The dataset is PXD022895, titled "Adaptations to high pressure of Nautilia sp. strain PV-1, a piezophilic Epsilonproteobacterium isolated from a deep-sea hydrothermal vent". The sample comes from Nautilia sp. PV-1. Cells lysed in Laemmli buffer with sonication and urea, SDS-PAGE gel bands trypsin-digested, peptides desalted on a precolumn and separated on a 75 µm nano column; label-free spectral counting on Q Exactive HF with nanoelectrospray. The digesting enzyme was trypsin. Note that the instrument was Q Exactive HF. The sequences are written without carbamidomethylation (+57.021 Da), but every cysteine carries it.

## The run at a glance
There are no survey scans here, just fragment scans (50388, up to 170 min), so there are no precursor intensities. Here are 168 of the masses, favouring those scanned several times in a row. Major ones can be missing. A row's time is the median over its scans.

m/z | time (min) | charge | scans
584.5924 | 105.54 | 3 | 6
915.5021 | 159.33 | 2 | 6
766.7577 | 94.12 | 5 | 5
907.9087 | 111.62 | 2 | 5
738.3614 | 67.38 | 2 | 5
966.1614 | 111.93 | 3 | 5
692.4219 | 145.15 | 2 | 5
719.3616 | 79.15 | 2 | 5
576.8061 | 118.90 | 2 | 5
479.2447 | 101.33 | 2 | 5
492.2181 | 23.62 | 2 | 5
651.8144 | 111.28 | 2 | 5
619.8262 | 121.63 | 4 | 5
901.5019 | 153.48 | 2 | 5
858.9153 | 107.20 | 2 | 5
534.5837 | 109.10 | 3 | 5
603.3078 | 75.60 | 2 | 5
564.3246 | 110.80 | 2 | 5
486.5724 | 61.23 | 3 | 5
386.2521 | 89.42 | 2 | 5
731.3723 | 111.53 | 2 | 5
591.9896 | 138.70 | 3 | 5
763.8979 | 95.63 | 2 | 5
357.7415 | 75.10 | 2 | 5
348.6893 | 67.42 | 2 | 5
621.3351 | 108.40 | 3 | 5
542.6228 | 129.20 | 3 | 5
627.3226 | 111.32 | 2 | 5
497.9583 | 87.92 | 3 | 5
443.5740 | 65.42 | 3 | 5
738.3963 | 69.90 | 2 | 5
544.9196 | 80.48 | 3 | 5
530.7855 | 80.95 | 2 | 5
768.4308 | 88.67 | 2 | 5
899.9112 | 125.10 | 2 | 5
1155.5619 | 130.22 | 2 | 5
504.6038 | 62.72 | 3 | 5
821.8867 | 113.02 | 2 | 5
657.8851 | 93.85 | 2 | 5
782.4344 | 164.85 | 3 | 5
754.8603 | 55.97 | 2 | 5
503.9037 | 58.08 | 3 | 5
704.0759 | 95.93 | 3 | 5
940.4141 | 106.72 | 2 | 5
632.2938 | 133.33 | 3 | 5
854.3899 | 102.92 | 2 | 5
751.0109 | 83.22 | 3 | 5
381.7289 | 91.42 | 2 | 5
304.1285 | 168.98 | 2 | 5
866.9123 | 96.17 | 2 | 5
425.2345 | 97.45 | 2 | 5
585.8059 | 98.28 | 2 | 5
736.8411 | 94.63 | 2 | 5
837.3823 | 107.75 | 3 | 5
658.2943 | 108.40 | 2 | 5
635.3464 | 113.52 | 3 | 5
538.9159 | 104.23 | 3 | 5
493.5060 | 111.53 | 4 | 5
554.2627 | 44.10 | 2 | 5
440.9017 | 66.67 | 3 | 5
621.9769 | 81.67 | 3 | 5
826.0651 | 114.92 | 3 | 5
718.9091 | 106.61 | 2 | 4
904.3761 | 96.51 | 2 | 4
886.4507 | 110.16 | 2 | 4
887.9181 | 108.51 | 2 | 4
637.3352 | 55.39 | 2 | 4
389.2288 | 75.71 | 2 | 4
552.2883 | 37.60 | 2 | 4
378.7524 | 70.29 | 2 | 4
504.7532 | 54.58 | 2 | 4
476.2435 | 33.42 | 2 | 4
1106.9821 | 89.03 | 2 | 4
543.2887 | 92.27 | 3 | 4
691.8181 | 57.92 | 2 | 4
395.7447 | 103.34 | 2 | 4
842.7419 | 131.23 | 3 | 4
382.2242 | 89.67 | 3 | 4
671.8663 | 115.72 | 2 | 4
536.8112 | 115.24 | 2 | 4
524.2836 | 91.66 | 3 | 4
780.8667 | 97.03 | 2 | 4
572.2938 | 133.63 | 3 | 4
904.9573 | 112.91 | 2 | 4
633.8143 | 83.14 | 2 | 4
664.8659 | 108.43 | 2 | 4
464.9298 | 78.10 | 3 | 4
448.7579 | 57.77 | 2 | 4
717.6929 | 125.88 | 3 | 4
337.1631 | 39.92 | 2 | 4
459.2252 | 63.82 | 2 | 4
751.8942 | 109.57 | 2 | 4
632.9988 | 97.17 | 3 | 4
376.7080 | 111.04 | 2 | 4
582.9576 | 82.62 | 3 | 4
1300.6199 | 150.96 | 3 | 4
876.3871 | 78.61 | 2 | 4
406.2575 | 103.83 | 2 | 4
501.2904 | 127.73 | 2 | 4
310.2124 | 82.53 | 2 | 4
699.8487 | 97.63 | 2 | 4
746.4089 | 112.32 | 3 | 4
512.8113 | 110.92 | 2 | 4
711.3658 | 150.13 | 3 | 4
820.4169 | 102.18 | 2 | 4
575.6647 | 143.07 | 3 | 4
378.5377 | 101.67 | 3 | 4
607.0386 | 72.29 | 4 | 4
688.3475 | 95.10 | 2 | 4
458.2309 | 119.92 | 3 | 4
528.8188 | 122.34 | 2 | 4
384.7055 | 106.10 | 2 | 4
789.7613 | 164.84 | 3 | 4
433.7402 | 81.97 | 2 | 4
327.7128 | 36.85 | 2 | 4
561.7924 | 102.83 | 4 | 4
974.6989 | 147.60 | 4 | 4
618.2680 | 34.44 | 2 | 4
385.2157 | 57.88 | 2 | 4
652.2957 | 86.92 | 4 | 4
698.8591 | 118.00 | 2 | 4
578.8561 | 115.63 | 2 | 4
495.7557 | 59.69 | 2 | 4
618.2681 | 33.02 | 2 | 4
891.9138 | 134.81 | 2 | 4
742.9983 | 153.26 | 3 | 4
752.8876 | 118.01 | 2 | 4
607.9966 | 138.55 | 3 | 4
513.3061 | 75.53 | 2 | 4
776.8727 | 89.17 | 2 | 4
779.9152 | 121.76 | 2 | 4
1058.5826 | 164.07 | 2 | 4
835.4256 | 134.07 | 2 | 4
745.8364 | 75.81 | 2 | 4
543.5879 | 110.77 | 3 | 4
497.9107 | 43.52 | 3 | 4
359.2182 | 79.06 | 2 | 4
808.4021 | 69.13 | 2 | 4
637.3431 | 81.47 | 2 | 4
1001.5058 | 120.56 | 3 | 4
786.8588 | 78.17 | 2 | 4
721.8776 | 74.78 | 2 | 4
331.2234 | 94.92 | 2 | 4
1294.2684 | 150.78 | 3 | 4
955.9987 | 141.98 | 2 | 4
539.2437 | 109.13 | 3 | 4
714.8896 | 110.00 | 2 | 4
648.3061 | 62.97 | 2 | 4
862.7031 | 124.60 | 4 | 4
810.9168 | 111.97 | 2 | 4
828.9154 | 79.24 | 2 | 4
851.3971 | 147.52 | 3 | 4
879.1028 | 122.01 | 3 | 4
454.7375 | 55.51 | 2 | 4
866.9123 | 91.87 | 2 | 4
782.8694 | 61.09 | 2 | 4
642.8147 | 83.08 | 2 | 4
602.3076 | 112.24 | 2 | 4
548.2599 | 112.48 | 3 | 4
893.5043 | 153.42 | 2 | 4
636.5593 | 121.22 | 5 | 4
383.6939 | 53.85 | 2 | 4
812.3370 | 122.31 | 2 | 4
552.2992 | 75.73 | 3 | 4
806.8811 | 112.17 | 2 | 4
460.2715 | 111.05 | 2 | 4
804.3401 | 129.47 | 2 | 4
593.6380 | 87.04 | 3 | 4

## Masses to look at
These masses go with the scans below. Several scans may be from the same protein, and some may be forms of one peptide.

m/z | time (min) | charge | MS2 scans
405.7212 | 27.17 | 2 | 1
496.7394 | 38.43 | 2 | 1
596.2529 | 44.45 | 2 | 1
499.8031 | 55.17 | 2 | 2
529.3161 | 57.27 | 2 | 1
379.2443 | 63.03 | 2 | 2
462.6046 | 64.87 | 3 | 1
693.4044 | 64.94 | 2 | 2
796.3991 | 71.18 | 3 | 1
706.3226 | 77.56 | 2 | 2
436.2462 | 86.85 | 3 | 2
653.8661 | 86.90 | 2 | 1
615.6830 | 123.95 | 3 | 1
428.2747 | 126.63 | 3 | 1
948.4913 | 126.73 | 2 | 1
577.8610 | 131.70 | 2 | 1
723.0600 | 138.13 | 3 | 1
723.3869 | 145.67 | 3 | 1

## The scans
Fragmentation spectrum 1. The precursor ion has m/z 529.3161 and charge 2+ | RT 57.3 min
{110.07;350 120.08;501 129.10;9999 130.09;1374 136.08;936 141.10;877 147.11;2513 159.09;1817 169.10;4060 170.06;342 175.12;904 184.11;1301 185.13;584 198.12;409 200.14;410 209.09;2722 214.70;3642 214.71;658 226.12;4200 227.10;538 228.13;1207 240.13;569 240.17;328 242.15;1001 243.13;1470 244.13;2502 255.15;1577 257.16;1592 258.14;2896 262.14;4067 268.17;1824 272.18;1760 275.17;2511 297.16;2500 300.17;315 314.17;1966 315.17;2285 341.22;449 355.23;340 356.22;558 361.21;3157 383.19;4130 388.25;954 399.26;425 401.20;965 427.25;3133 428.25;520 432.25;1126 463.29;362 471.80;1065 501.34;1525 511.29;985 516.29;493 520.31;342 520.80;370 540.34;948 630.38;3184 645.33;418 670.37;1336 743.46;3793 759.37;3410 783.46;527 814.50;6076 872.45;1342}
Top candidate: KDALEILQK (likely) / DKALEILQK (unlikely)
These differ by one swap of neighbours.
Protein: Pdp protein (NAMH_0146, B9L7H5, Nautilia profundicola), if the peptide is right
Fragment matches under the best match: 129.10: y1-H2O; 130.09: y1-NH3; 147.11: y1; 226.12: b2-H2O; 227.10: b2-NH3; 244.13: b2; 257.16: y2-H2O; 258.14: y2-NH3; 275.17: y2; 297.16: b3-H2O; 314.17: internal-ALE; 315.17: b3; 355.23: internal-ILQ; 356.22: internal-LEI; 388.25: y3; 427.25: internal-ALEI; 428.25: b4; 501.34: y4; 520.31: prec-H2O++; 520.80: prec-NH3++; 630.38: y5; 670.37: b6; 743.46: y6; 783.46: b7; 814.50: y7

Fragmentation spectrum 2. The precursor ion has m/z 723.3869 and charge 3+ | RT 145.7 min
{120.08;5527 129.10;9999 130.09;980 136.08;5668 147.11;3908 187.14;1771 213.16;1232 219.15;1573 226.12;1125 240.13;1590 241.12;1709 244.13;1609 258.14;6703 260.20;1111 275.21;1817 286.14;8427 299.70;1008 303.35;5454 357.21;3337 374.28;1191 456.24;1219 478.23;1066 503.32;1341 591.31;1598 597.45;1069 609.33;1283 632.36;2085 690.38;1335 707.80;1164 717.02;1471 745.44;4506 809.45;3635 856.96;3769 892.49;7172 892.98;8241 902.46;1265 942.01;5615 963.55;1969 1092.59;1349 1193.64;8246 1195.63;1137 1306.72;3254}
Top candidate: N[+0.9840]GIVAYDKITEAFLEEVKK (probable)
Protein: 3-isopropylmalate dehydratase large subunit (leuC, B9L6Y8, Nautilia profundicola)
Fragment matches: 120.08: immonium F; 129.10: y1-H2O; 130.09: y1-NH3; 136.08: immonium Y; 147.11: y1; 213.16: internal-IV; 244.13: internal-DK; 258.14: a3; 275.21: y2; 286.14: b3; 357.21: internal-DKI; 374.28: y3; 456.24: b5; 478.23: internal-AYDK; 503.32: y4; 632.36: y5; 745.44: y6; 856.96: y14++; 942.01: y16++; 963.55: y8; 1092.59: y9; 1193.64: y10; 1306.72: y11

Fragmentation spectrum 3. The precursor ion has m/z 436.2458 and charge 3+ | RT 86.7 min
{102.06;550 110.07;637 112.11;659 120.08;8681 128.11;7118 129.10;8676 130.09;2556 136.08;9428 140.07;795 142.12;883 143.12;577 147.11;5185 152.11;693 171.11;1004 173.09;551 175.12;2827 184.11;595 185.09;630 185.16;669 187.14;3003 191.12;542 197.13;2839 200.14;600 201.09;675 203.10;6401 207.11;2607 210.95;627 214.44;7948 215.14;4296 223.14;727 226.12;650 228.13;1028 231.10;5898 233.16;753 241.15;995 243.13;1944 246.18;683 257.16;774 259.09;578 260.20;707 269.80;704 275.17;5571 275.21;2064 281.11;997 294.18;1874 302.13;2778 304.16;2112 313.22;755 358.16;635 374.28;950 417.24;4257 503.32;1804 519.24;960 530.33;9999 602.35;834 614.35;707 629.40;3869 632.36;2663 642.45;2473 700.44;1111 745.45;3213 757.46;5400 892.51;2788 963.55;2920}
Compared with scan 2, the neutral mass is about 861.42 Da lighter. Recurring here: that scan's y1, y2, y3, y4, y5, y6 and y8.
Top candidate: ITEAFLEEVKK (confident)
Protein: 3-isopropylmalate dehydratase large subunit (leuC, B9L6Y8, Nautilia profundicola)
Fragment matches: 102.06: immonium E; 120.08: immonium F; 129.10: y1-H2O; 130.09: y1-NH3; 147.11: y1; 187.14: a2; 197.13: b2-H2O; 215.14: b2; 275.21: y2; 302.13: internal-TEA; 358.16: internal-EEV; 374.28: y3; 503.32: y4; 519.24: internal-FLEE; 614.35: y5-H2O; 632.36: y5; 745.45: y6; 892.51: y7; 963.55: y8

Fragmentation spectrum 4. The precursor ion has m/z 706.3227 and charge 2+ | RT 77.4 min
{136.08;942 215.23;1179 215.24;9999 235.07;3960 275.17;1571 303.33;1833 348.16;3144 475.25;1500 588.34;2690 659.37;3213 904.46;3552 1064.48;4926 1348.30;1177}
Top candidate: M[+15.9949]SLCNMAIEAGAK (confident)
Protein: 3-isopropylmalate dehydratase large subunit (leuC, B9L6Y8, Nautilia profundicola)
Fragment matches: 235.07: b2; 275.17: y3; 348.16: b3; 475.25: y5; 588.34: y6; 659.37: y7; 904.46: y9; 1064.48: y10

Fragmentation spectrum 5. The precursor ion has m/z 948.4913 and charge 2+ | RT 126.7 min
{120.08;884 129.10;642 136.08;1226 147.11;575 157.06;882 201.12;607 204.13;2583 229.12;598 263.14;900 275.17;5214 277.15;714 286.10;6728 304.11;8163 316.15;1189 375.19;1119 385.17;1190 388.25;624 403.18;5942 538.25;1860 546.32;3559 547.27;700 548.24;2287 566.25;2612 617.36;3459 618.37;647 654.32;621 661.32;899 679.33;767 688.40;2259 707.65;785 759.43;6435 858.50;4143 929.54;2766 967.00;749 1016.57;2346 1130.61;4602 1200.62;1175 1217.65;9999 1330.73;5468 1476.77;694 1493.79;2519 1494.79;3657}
Top candidate: SSEVYLSNSAVAAASAIAGK (confident)
Protein: 3-isopropylmalate dehydratase large subunit (leuC, B9L6Y8, Nautilia profundicola)
Fragment matches: 129.10: y1-H2O; 136.08: immonium Y; 147.11: y1; 157.06: b2-H2O; 201.12: internal-LS; 204.13: y2; 229.12: internal-EV; 263.14: internal-VY; 275.17: y3; 277.15: internal-YL; 286.10: b3-H2O; 304.11: b3; 316.15: internal-SEV; 375.19: a4; 385.17: b4-H2O; 388.25: y4; 403.18: b4; 538.25: a5; 546.32: y6; 548.24: b5-H2O; 566.25: b5; 617.36: y7; 661.32: b6-H2O; 679.33: b6; 688.40: y8; 759.43: y9; 858.50: y10; 929.54: y11; 1016.57: y12; 1130.61: y13; 1200.62: y14-NH3; 1217.65: y14; 1330.73: y15; 1476.77: y16-NH3; 1493.79: y16; 1494.79: y16 13C

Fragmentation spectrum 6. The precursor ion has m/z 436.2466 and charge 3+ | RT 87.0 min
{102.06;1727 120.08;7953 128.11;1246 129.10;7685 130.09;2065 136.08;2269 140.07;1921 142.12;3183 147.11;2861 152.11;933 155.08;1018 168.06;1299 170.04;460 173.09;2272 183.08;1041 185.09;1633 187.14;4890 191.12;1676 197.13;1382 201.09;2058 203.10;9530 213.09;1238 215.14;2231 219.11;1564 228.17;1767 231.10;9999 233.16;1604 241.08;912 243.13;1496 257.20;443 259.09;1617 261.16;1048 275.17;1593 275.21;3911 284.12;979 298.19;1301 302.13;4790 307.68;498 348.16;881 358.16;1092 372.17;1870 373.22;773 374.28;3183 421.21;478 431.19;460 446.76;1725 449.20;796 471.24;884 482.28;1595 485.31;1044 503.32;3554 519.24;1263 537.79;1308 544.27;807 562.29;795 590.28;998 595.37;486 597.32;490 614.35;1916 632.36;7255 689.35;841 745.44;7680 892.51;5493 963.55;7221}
Same precursor as scan 3 and at about the same time. The peaks in common include that scan's y1, y2, y3, y4, y5, y6, y7 and y8.
Top candidate: ITEAFLEEVKK (confident)
Protein: 3-isopropylmalate dehydratase large subunit (leuC, B9L6Y8, Nautilia profundicola)
Fragment matches: 102.06: immonium E; 120.08: immonium F; 129.10: y1-H2O; 130.09: y1-NH3; 147.11: y1; 173.09: internal-EA-CO; 183.08: internal-EA-H2O; 187.14: a2; 191.12: internal-AF-CO; 197.13: b2-H2O; 201.09: internal-EA; 203.10: internal-TE-CO; 213.09: internal-TE-H2O; 215.14: b2; 219.11: internal-AF; 228.17: internal-VK; 231.10: internal-TE; 233.16: internal-FL-CO; 241.08: internal-EE-H2O; 243.13: internal-LE; 257.20: y2-H2O; 259.09: internal-EE; 261.16: internal-FL; 275.21: y2; 284.12: internal-TEA-H2O; 302.13: internal-TEA; 307.68: y5-H2O++; 348.16: internal-EAF; 358.16: internal-EEV; 372.17: internal-LEE; 373.22: y6++; 374.28: y3; 446.76: y7++; 449.20: internal-TEAF; 471.24: internal-LEEV; 482.28: y8++; 485.31: y4-H2O; 503.32: y4; 519.24: internal-FLEE; 537.79: y9-H2O++; 544.27: b5-H2O; 562.29: b5; 597.32: y10++; 614.35: y5-H2O; 632.36: y5; 745.44: y6; 892.51: y7; 963.55: y8

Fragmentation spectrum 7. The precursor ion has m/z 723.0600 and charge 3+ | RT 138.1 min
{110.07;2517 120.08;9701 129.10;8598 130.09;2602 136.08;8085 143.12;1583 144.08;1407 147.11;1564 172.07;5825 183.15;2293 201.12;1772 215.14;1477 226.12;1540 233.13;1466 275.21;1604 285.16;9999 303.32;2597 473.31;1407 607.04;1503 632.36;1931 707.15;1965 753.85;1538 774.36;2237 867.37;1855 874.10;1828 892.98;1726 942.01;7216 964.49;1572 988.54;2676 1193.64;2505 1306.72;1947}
Compared with scan 2, the neutral mass is about 0.98 Da lighter. Recurring here: that scan's y1, y2, y5, y10, y11 and y16++. Shifted by that mass: scan 2's b3 to 285.16.
Top candidate: NGIVAYDKITEAFLEEVKK (probable)
Protein: 3-isopropylmalate dehydratase large subunit (leuC, B9L6Y8, Nautilia profundicola)
Fragment matches: 120.08: immonium F; 129.10: y1-H2O; 130.09: y1-NH3; 136.08: immonium Y; 144.08: a2; 147.11: y1; 172.07: b2; 215.14: internal-IT; 275.21: y2; 285.16: b3; 632.36: y5; 942.01: y16++; 1193.64: y10; 1306.72: y11

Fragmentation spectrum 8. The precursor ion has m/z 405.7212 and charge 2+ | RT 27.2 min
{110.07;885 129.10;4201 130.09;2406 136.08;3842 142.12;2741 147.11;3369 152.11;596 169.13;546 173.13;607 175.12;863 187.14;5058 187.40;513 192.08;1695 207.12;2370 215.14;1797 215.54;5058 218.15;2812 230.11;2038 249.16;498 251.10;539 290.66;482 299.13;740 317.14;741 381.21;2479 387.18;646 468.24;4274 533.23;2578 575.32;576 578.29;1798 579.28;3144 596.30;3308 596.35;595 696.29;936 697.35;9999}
Top candidate: ITQSYAK (confident)
Protein: Pdp protein (NAMH_0146, B9L7H5, Nautilia profundicola)
Fragment matches: 129.10: y1-H2O; 130.09: y1-NH3; 136.08: immonium Y; 147.11: y1; 187.14: a2; 215.14: b2; 218.15: y2; 230.11: internal-TQ; 251.10: internal-SY; 299.13: internal-TQS-H2O; 317.14: internal-TQS; 381.21: y3; 468.24: y4; 578.29: y5-H2O; 579.28: y5-NH3; 596.30: y5; 697.35: y6

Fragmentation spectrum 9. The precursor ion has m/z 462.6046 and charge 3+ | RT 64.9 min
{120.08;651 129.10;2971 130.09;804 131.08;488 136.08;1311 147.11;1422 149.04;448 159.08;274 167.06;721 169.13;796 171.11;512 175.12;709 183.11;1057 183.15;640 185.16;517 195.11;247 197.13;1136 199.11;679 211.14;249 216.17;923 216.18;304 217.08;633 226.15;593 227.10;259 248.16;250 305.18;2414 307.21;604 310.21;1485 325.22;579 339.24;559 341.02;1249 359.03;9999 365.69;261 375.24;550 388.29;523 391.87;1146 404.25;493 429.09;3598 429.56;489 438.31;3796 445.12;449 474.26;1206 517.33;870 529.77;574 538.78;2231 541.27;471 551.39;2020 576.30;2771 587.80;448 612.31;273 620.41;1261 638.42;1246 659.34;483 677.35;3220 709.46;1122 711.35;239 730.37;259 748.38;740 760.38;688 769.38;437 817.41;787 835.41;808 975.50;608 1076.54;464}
Top candidate: KPVLLSATDGVGTK (confident)
Protein: Phosphoribosylformylglycinamidine cyclo-ligase (purM, B9L7H3, Nautilia profundicola)
Fragment matches: 129.10: y1-H2O; 130.09: y1-NH3; 147.11: y1; 211.14: b4-NH3++; 226.15: b2; 248.16: y2; 305.18: y3; 307.21: b3-H2O; 310.21: internal-PVL; 325.22: b3; 365.69: y8-H2O++; 404.25: y4; 438.31: b4; 551.39: b5; 576.30: y6; 620.41: b6-H2O; 638.42: b6; 659.34: y7-H2O; 677.35: y7; 709.46: b7; 730.37: y8-H2O; 748.38: y8; 817.41: y9-H2O; 835.41: y9

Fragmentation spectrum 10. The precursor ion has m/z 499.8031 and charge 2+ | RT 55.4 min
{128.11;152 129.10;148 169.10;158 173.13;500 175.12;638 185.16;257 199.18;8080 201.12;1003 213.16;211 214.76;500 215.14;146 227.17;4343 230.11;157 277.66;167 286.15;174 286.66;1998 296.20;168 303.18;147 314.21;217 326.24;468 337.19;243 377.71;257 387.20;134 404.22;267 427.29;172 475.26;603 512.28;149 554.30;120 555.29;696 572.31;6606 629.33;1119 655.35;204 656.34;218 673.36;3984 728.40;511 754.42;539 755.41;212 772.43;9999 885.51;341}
Top candidate: LIVTPATQR (confident)
Protein: 3-isopropylmalate dehydratase large subunit (leuC, B9L6Y8, Nautilia profundicola)
Fragment matches: 169.10: internal-PA; 173.13: internal-VT-CO; 175.12: y1; 185.16: internal-IV-CO; 199.18: a2; 201.12: internal-VT; 213.16: internal-IV; 227.17: b2; 230.11: internal-TQ; 277.66: y5-H2O++; 286.15: y2-NH3; 286.66: y5++; 296.20: internal-IVT-H2O; 303.18: y2; 314.21: internal-IVT; 326.24: b3; 337.19: y6++; 377.71: y7-H2O++; 387.20: y3-NH3; 404.22: y3; 427.29: b4; 475.26: y4; 554.30: y5-H2O; 555.29: y5-NH3; 572.31: y5; 655.35: y6-H2O; 656.34: y6-NH3; 673.36: y6; 754.42: y7-H2O; 772.43: y7; 885.51: y8

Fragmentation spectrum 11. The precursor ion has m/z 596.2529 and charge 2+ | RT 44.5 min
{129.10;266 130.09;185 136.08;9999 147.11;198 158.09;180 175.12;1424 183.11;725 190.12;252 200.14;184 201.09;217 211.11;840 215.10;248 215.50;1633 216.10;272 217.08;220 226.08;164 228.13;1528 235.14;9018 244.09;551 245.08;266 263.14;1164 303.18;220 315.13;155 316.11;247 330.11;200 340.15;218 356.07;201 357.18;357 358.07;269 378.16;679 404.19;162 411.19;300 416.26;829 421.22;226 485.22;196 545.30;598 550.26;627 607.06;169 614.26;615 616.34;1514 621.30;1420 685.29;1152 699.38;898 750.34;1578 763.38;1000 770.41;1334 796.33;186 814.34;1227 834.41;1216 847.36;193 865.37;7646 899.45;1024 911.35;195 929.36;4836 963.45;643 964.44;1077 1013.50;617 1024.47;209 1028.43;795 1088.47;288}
Top candidate: YVDEAEM[+15.9949]YR (confident)
Protein: Phosphoribosylformylglycinamidine cyclo-ligase (purM, B9L7H3, Nautilia profundicola)
Fragment matches: 136.08: immonium Y; 158.09: y1-NH3; 175.12: y1; 201.09: internal-EA; 215.10: internal-VD; 217.08: internal-DE-CO; 235.14: a2; 245.08: internal-DE; 263.14: b2; 316.11: internal-DEA; 378.16: b3; 421.22: y3-CH4SO; 485.22: y3; 550.26: y4-CH4SO; 614.26: y4; 621.30: y5-CH4SO; 685.29: y5; 750.34: y6-CH4SO; 796.33: y6-H2O; 814.34: y6; 865.37: y7-CH4SO; 911.35: y7-H2O; 929.36: y7; 964.44: y8-CH4SO; 1028.43: y8

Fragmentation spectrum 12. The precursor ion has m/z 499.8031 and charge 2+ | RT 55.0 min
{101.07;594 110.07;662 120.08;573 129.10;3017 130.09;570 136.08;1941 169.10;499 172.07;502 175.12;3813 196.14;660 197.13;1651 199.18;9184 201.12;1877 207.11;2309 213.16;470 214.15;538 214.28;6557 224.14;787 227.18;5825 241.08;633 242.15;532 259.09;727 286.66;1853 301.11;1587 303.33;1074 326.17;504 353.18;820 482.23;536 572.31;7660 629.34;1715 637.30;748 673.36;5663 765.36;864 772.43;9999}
The same precursor as scan 10 and at about the same time. Recurring here: scan 10's b2, y1, y5, y5++, y6 and y7.
Top candidate: LIVTPATQR (probable)
Protein: 3-isopropylmalate dehydratase large subunit (leuC, B9L6Y8, Nautilia profundicola)
Fragment matches: 101.07: immonium Q; 169.10: internal-PA; 175.12: y1; 199.18: a2; 201.12: internal-VT; 213.16: internal-IV; 227.18: b2; 286.66: y5++; 572.31: y5; 673.36: y6; 772.43: y7

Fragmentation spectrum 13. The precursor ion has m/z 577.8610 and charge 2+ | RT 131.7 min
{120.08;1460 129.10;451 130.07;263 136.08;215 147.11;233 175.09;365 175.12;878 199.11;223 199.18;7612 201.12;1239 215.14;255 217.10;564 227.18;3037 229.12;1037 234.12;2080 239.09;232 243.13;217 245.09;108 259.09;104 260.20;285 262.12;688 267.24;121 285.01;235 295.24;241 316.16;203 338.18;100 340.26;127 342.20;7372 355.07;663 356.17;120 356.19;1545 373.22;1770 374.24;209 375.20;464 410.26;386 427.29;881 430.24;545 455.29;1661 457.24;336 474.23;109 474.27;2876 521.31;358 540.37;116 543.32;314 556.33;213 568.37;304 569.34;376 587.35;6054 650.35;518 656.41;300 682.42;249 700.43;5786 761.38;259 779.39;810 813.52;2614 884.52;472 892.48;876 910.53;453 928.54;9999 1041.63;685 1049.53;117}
Top candidate: LIDILLTPTR (confident)
Protein: Phosphoribosylformylglycinamidine cyclo-ligase (purM, B9L7H3, Nautilia profundicola)
Fragment matches: 175.12: y1; 199.11: internal-TP; 199.18: a2; 201.12: internal-ID-CO; 215.14: internal-LT; 227.18: b2; 229.12: internal-ID; 340.26: internal-ILL; 342.20: b3; 356.19: y3-NH3; 373.22: y3; 427.29: a4; 455.29: b4; 457.24: y4-NH3; 474.27: y4; 540.37: a5; 568.37: b5; 587.35: y5; 682.42: y6-H2O; 700.43: y6; 813.52: y7; 910.53: y8-H2O; 928.54: y8; 1041.63: y9

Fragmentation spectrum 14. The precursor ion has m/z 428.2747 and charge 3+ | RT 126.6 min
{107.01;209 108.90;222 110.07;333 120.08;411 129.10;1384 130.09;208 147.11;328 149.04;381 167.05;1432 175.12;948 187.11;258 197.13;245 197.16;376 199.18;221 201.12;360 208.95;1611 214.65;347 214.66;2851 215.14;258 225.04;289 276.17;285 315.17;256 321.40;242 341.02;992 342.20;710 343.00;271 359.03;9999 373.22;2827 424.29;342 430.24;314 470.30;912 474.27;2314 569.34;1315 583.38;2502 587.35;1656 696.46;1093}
Against scan 13, the neutral mass is about 128.09 Da heavier. The peaks in common include scan 13's y1, y3, y4 and y5. Moved by the same mass: scan 13's b3 to 470.30 (b4 here), b4 to 583.38 (b5 here), b5 to 696.46 (b6 here).
Top candidate: KLIDILLTPTR (confident)
Protein: Phosphoribosylformylglycinamidine cyclo-ligase (purM, B9L7H3, Nautilia profundicola)
Fragment matches: 175.12: y1; 187.11: y3++; 276.17: y2; 342.20: internal-LID; 373.22: y3; 470.30: b4; 474.27: y4; 569.34: y5-H2O; 583.38: b5; 587.35: y5; 696.46: b6

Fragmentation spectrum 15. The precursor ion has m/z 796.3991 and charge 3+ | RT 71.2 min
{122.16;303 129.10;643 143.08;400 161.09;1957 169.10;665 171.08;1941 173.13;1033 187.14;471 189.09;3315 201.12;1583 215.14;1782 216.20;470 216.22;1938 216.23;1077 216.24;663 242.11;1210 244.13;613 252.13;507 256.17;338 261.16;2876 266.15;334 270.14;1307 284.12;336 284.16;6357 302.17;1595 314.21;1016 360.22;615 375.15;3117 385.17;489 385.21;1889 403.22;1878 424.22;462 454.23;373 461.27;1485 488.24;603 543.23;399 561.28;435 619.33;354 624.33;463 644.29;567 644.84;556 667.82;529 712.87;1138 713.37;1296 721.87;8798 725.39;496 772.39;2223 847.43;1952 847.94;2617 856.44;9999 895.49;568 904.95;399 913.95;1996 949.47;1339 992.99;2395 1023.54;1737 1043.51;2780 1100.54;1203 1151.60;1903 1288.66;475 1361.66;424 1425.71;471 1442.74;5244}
Top candidate: unidentified

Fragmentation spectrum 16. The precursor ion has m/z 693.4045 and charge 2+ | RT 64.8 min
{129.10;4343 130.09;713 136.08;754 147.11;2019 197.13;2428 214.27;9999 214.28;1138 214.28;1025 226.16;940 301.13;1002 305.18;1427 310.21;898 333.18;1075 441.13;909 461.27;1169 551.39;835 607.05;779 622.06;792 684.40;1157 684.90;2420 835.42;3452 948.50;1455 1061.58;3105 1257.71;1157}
The same neutral mass as scan 9, at another charge and at about the same time. Recurring here: that scan's b2, b5, y1, y3 and y9.
Top candidate: KPVLLSATDGVGTK (confident)
Protein: Phosphoribosylformylglycinamidine cyclo-ligase (purM, B9L7H3, Nautilia profundicola)
Fragment matches: 129.10: y1-H2O; 130.09: y1-NH3; 147.11: y1; 197.13: internal-PV; 226.16: b2; 305.18: y3; 310.21: internal-PVL; 461.27: y5; 551.39: b5; 684.40: prec-H2O++; 684.90: prec-NH3++; 835.42: y9; 948.50: y10; 1061.58: y11; 1257.71: y13

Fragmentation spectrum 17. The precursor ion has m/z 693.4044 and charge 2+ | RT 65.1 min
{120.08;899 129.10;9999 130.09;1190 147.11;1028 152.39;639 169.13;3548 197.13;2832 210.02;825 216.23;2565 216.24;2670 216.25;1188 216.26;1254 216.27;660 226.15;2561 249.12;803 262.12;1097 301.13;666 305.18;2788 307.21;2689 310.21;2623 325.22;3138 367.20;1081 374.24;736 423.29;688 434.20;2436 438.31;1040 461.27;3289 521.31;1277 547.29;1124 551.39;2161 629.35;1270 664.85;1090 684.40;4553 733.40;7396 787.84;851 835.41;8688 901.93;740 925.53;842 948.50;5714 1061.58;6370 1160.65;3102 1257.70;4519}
The same precursor as scan 16 and at about the same time. Shared peaks include that scan's b5, y1, y3, y5, y9, y10, y11 and y13.
Top candidate: KPVLLSATDGVGTK (confident)
Protein: Phosphoribosylformylglycinamidine cyclo-ligase (purM, B9L7H3, Nautilia profundicola)
Fragment matches: 129.10: y1-H2O; 130.09: y1-NH3; 147.11: y1; 169.13: internal-PV-CO; 197.13: internal-PV; 226.15: b2; 305.18: y3; 307.21: b3-H2O; 310.21: internal-PVL; 325.22: b3; 423.29: internal-PVLL; 438.31: b4; 461.27: y5; 551.39: b5; 629.35: y13++; 684.40: prec-H2O++; 835.41: y9; 925.53: b9; 948.50: y10; 1061.58: y11; 1160.65: y12; 1257.70: y13

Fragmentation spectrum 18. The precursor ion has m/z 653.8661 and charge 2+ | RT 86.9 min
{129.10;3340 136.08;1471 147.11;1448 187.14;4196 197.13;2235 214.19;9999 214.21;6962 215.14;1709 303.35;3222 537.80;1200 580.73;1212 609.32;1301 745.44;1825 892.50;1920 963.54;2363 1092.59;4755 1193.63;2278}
The same neutral mass as scan 6, in a different charge state and at about the same time. The peaks in common include that scan's b2, y1, y6, y7 and y8.
Top candidate: ITEAFLEEVKK (confident)
Protein: 3-isopropylmalate dehydratase large subunit (leuC, B9L6Y8, Nautilia profundicola)
Fragment matches: 129.10: y1-H2O; 147.11: y1; 187.14: a2; 197.13: b2-H2O; 215.14: b2; 537.80: y9-H2O++; 745.44: y6; 892.50: y7; 963.54: y8; 1092.59: y9; 1193.63: y10

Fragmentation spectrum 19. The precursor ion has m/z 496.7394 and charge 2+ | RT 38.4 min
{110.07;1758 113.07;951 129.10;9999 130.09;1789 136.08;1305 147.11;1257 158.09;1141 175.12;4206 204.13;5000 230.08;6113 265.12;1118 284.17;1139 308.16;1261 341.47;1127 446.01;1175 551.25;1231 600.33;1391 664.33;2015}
Top candidate: no peptide assigned

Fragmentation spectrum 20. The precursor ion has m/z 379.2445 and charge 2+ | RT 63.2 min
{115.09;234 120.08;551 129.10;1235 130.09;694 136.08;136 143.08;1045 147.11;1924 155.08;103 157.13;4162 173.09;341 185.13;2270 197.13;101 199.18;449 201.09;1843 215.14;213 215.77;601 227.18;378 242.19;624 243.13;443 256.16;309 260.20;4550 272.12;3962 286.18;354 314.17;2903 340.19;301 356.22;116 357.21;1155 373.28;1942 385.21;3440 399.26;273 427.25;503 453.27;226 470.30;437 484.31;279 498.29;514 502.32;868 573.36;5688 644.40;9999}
Top candidate: IAAEILK (confident)
Protein: 3-isopropylmalate dehydratase large subunit (leuC, B9L6Y8, Nautilia profundicola)
Fragment matches: 115.09: internal-AA-CO; 129.10: y1-H2O; 130.09: y1-NH3; 143.08: internal-AA; 147.11: y1; 157.13: a2; 173.09: internal-AE-CO; 185.13: b2; 199.18: internal-IL-CO; 201.09: internal-AE; 215.14: internal-EI-CO; 227.18: internal-IL; 242.19: y2-H2O; 243.13: internal-EI; 256.16: b3; 260.20: y2; 272.12: internal-AAE; 314.17: internal-AEI; 356.22: internal-EIL; 357.21: a4; 373.28: y3; 385.21: b4; 427.25: internal-AEIL; 470.30: a5; 484.31: y4-H2O; 498.29: b5; 502.32: y4; 573.36: y5; 644.40: y6

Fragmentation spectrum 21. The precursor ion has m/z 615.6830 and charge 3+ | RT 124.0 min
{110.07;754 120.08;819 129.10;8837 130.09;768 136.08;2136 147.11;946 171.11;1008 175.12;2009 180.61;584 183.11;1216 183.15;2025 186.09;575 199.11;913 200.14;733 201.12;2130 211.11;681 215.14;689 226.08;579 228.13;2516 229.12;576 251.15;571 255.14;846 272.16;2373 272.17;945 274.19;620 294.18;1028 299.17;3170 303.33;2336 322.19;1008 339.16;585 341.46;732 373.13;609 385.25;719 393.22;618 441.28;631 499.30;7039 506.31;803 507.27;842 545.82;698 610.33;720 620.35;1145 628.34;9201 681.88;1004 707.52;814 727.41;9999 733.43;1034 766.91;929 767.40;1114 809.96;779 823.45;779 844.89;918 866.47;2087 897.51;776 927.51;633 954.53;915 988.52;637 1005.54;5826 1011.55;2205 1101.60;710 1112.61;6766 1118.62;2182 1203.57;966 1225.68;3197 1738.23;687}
Top candidate: INALAHITGGGIVENLPR (confident)
Protein: Phosphoribosylformylglycinamidine cyclo-ligase (purM, B9L7H3, Nautilia profundicola)
Fragment matches: 110.07: immonium H; 171.11: internal-GI; 175.12: y1; 186.09: internal-NA; 200.14: a2; 201.12: internal-VE-CO; 211.11: b2-NH3; 215.14: internal-IT; 228.13: b2; 229.12: internal-VE; 251.15: internal-HI; 255.14: y2-NH3; 272.16: internal-ITG; 272.17: y2; 299.17: b3; 322.19: internal-LAH; 385.25: y3; 393.22: internal-ALAH; 499.30: y4; 610.33: y5-H2O; 620.35: b6; 628.34: y5; 681.88: y13++; 727.41: y6; 733.43: b7; 866.47: y17++; 897.51: y8; 954.53: y9; 988.52: b11-NH3; 1005.54: b11; 1011.55: y10; 1101.60: b12-NH3; 1112.61: y11; 1118.62: b12; 1225.68: y12

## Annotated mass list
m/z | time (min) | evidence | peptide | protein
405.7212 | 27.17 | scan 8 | ITQSYAK | Pdp protein (B9L7H5)
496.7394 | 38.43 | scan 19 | no label | -
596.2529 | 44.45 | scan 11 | YVDEAEM[+15.9949]YR | purM
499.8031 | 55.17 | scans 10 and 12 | LIVTPATQR | leuC
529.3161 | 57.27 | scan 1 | KDALEILQK (uncertain) | Pdp protein (B9L7H5), if the peptide is right
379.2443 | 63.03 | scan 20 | IAAEILK | leuC
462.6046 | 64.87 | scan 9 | KPVLLSATDGVGTK | purM
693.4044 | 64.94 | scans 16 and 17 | KPVLLSATDGVGTK | purM
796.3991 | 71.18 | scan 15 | no label | -
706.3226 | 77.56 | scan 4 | M[+15.9949]SLCNMAIEAGAK | leuC
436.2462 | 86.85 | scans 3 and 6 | ITEAFLEEVKK | leuC
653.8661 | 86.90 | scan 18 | ITEAFLEEVKK | leuC
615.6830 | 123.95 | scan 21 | INALAHITGGGIVENLPR | purM
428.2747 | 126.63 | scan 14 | KLIDILLTPTR | purM
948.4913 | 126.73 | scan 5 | SSEVYLSNSAVAAASAIAGK | leuC
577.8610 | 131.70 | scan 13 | LIDILLTPTR | purM
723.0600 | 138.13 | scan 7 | NGIVAYDKITEAFLEEVKK | leuC
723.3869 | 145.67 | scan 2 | N[+0.9840]GIVAYDKITEAFLEEVKK | leuC

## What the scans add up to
- Scans 2, 3, 4, 5, 6, 7, 10, 12, 18 and 20: 6 peptides of 3-isopropylmalate dehydratase large subunit (leuC, B9L6Y8, Nautilia profundicola). These scans cover residues 211-242, 316-322, 332-340 and 399-418 of its 425 residues.
- Scans 9, 11, 13, 14, 16, 17 and 21: 5 peptides of Phosphoribosylformylglycinamidine cyclo-ligase (purM, B9L7H3, Nautilia profundicola). These scans cover residues 54-67, 212-222, 235-252 and 279-287 of its 329 residues.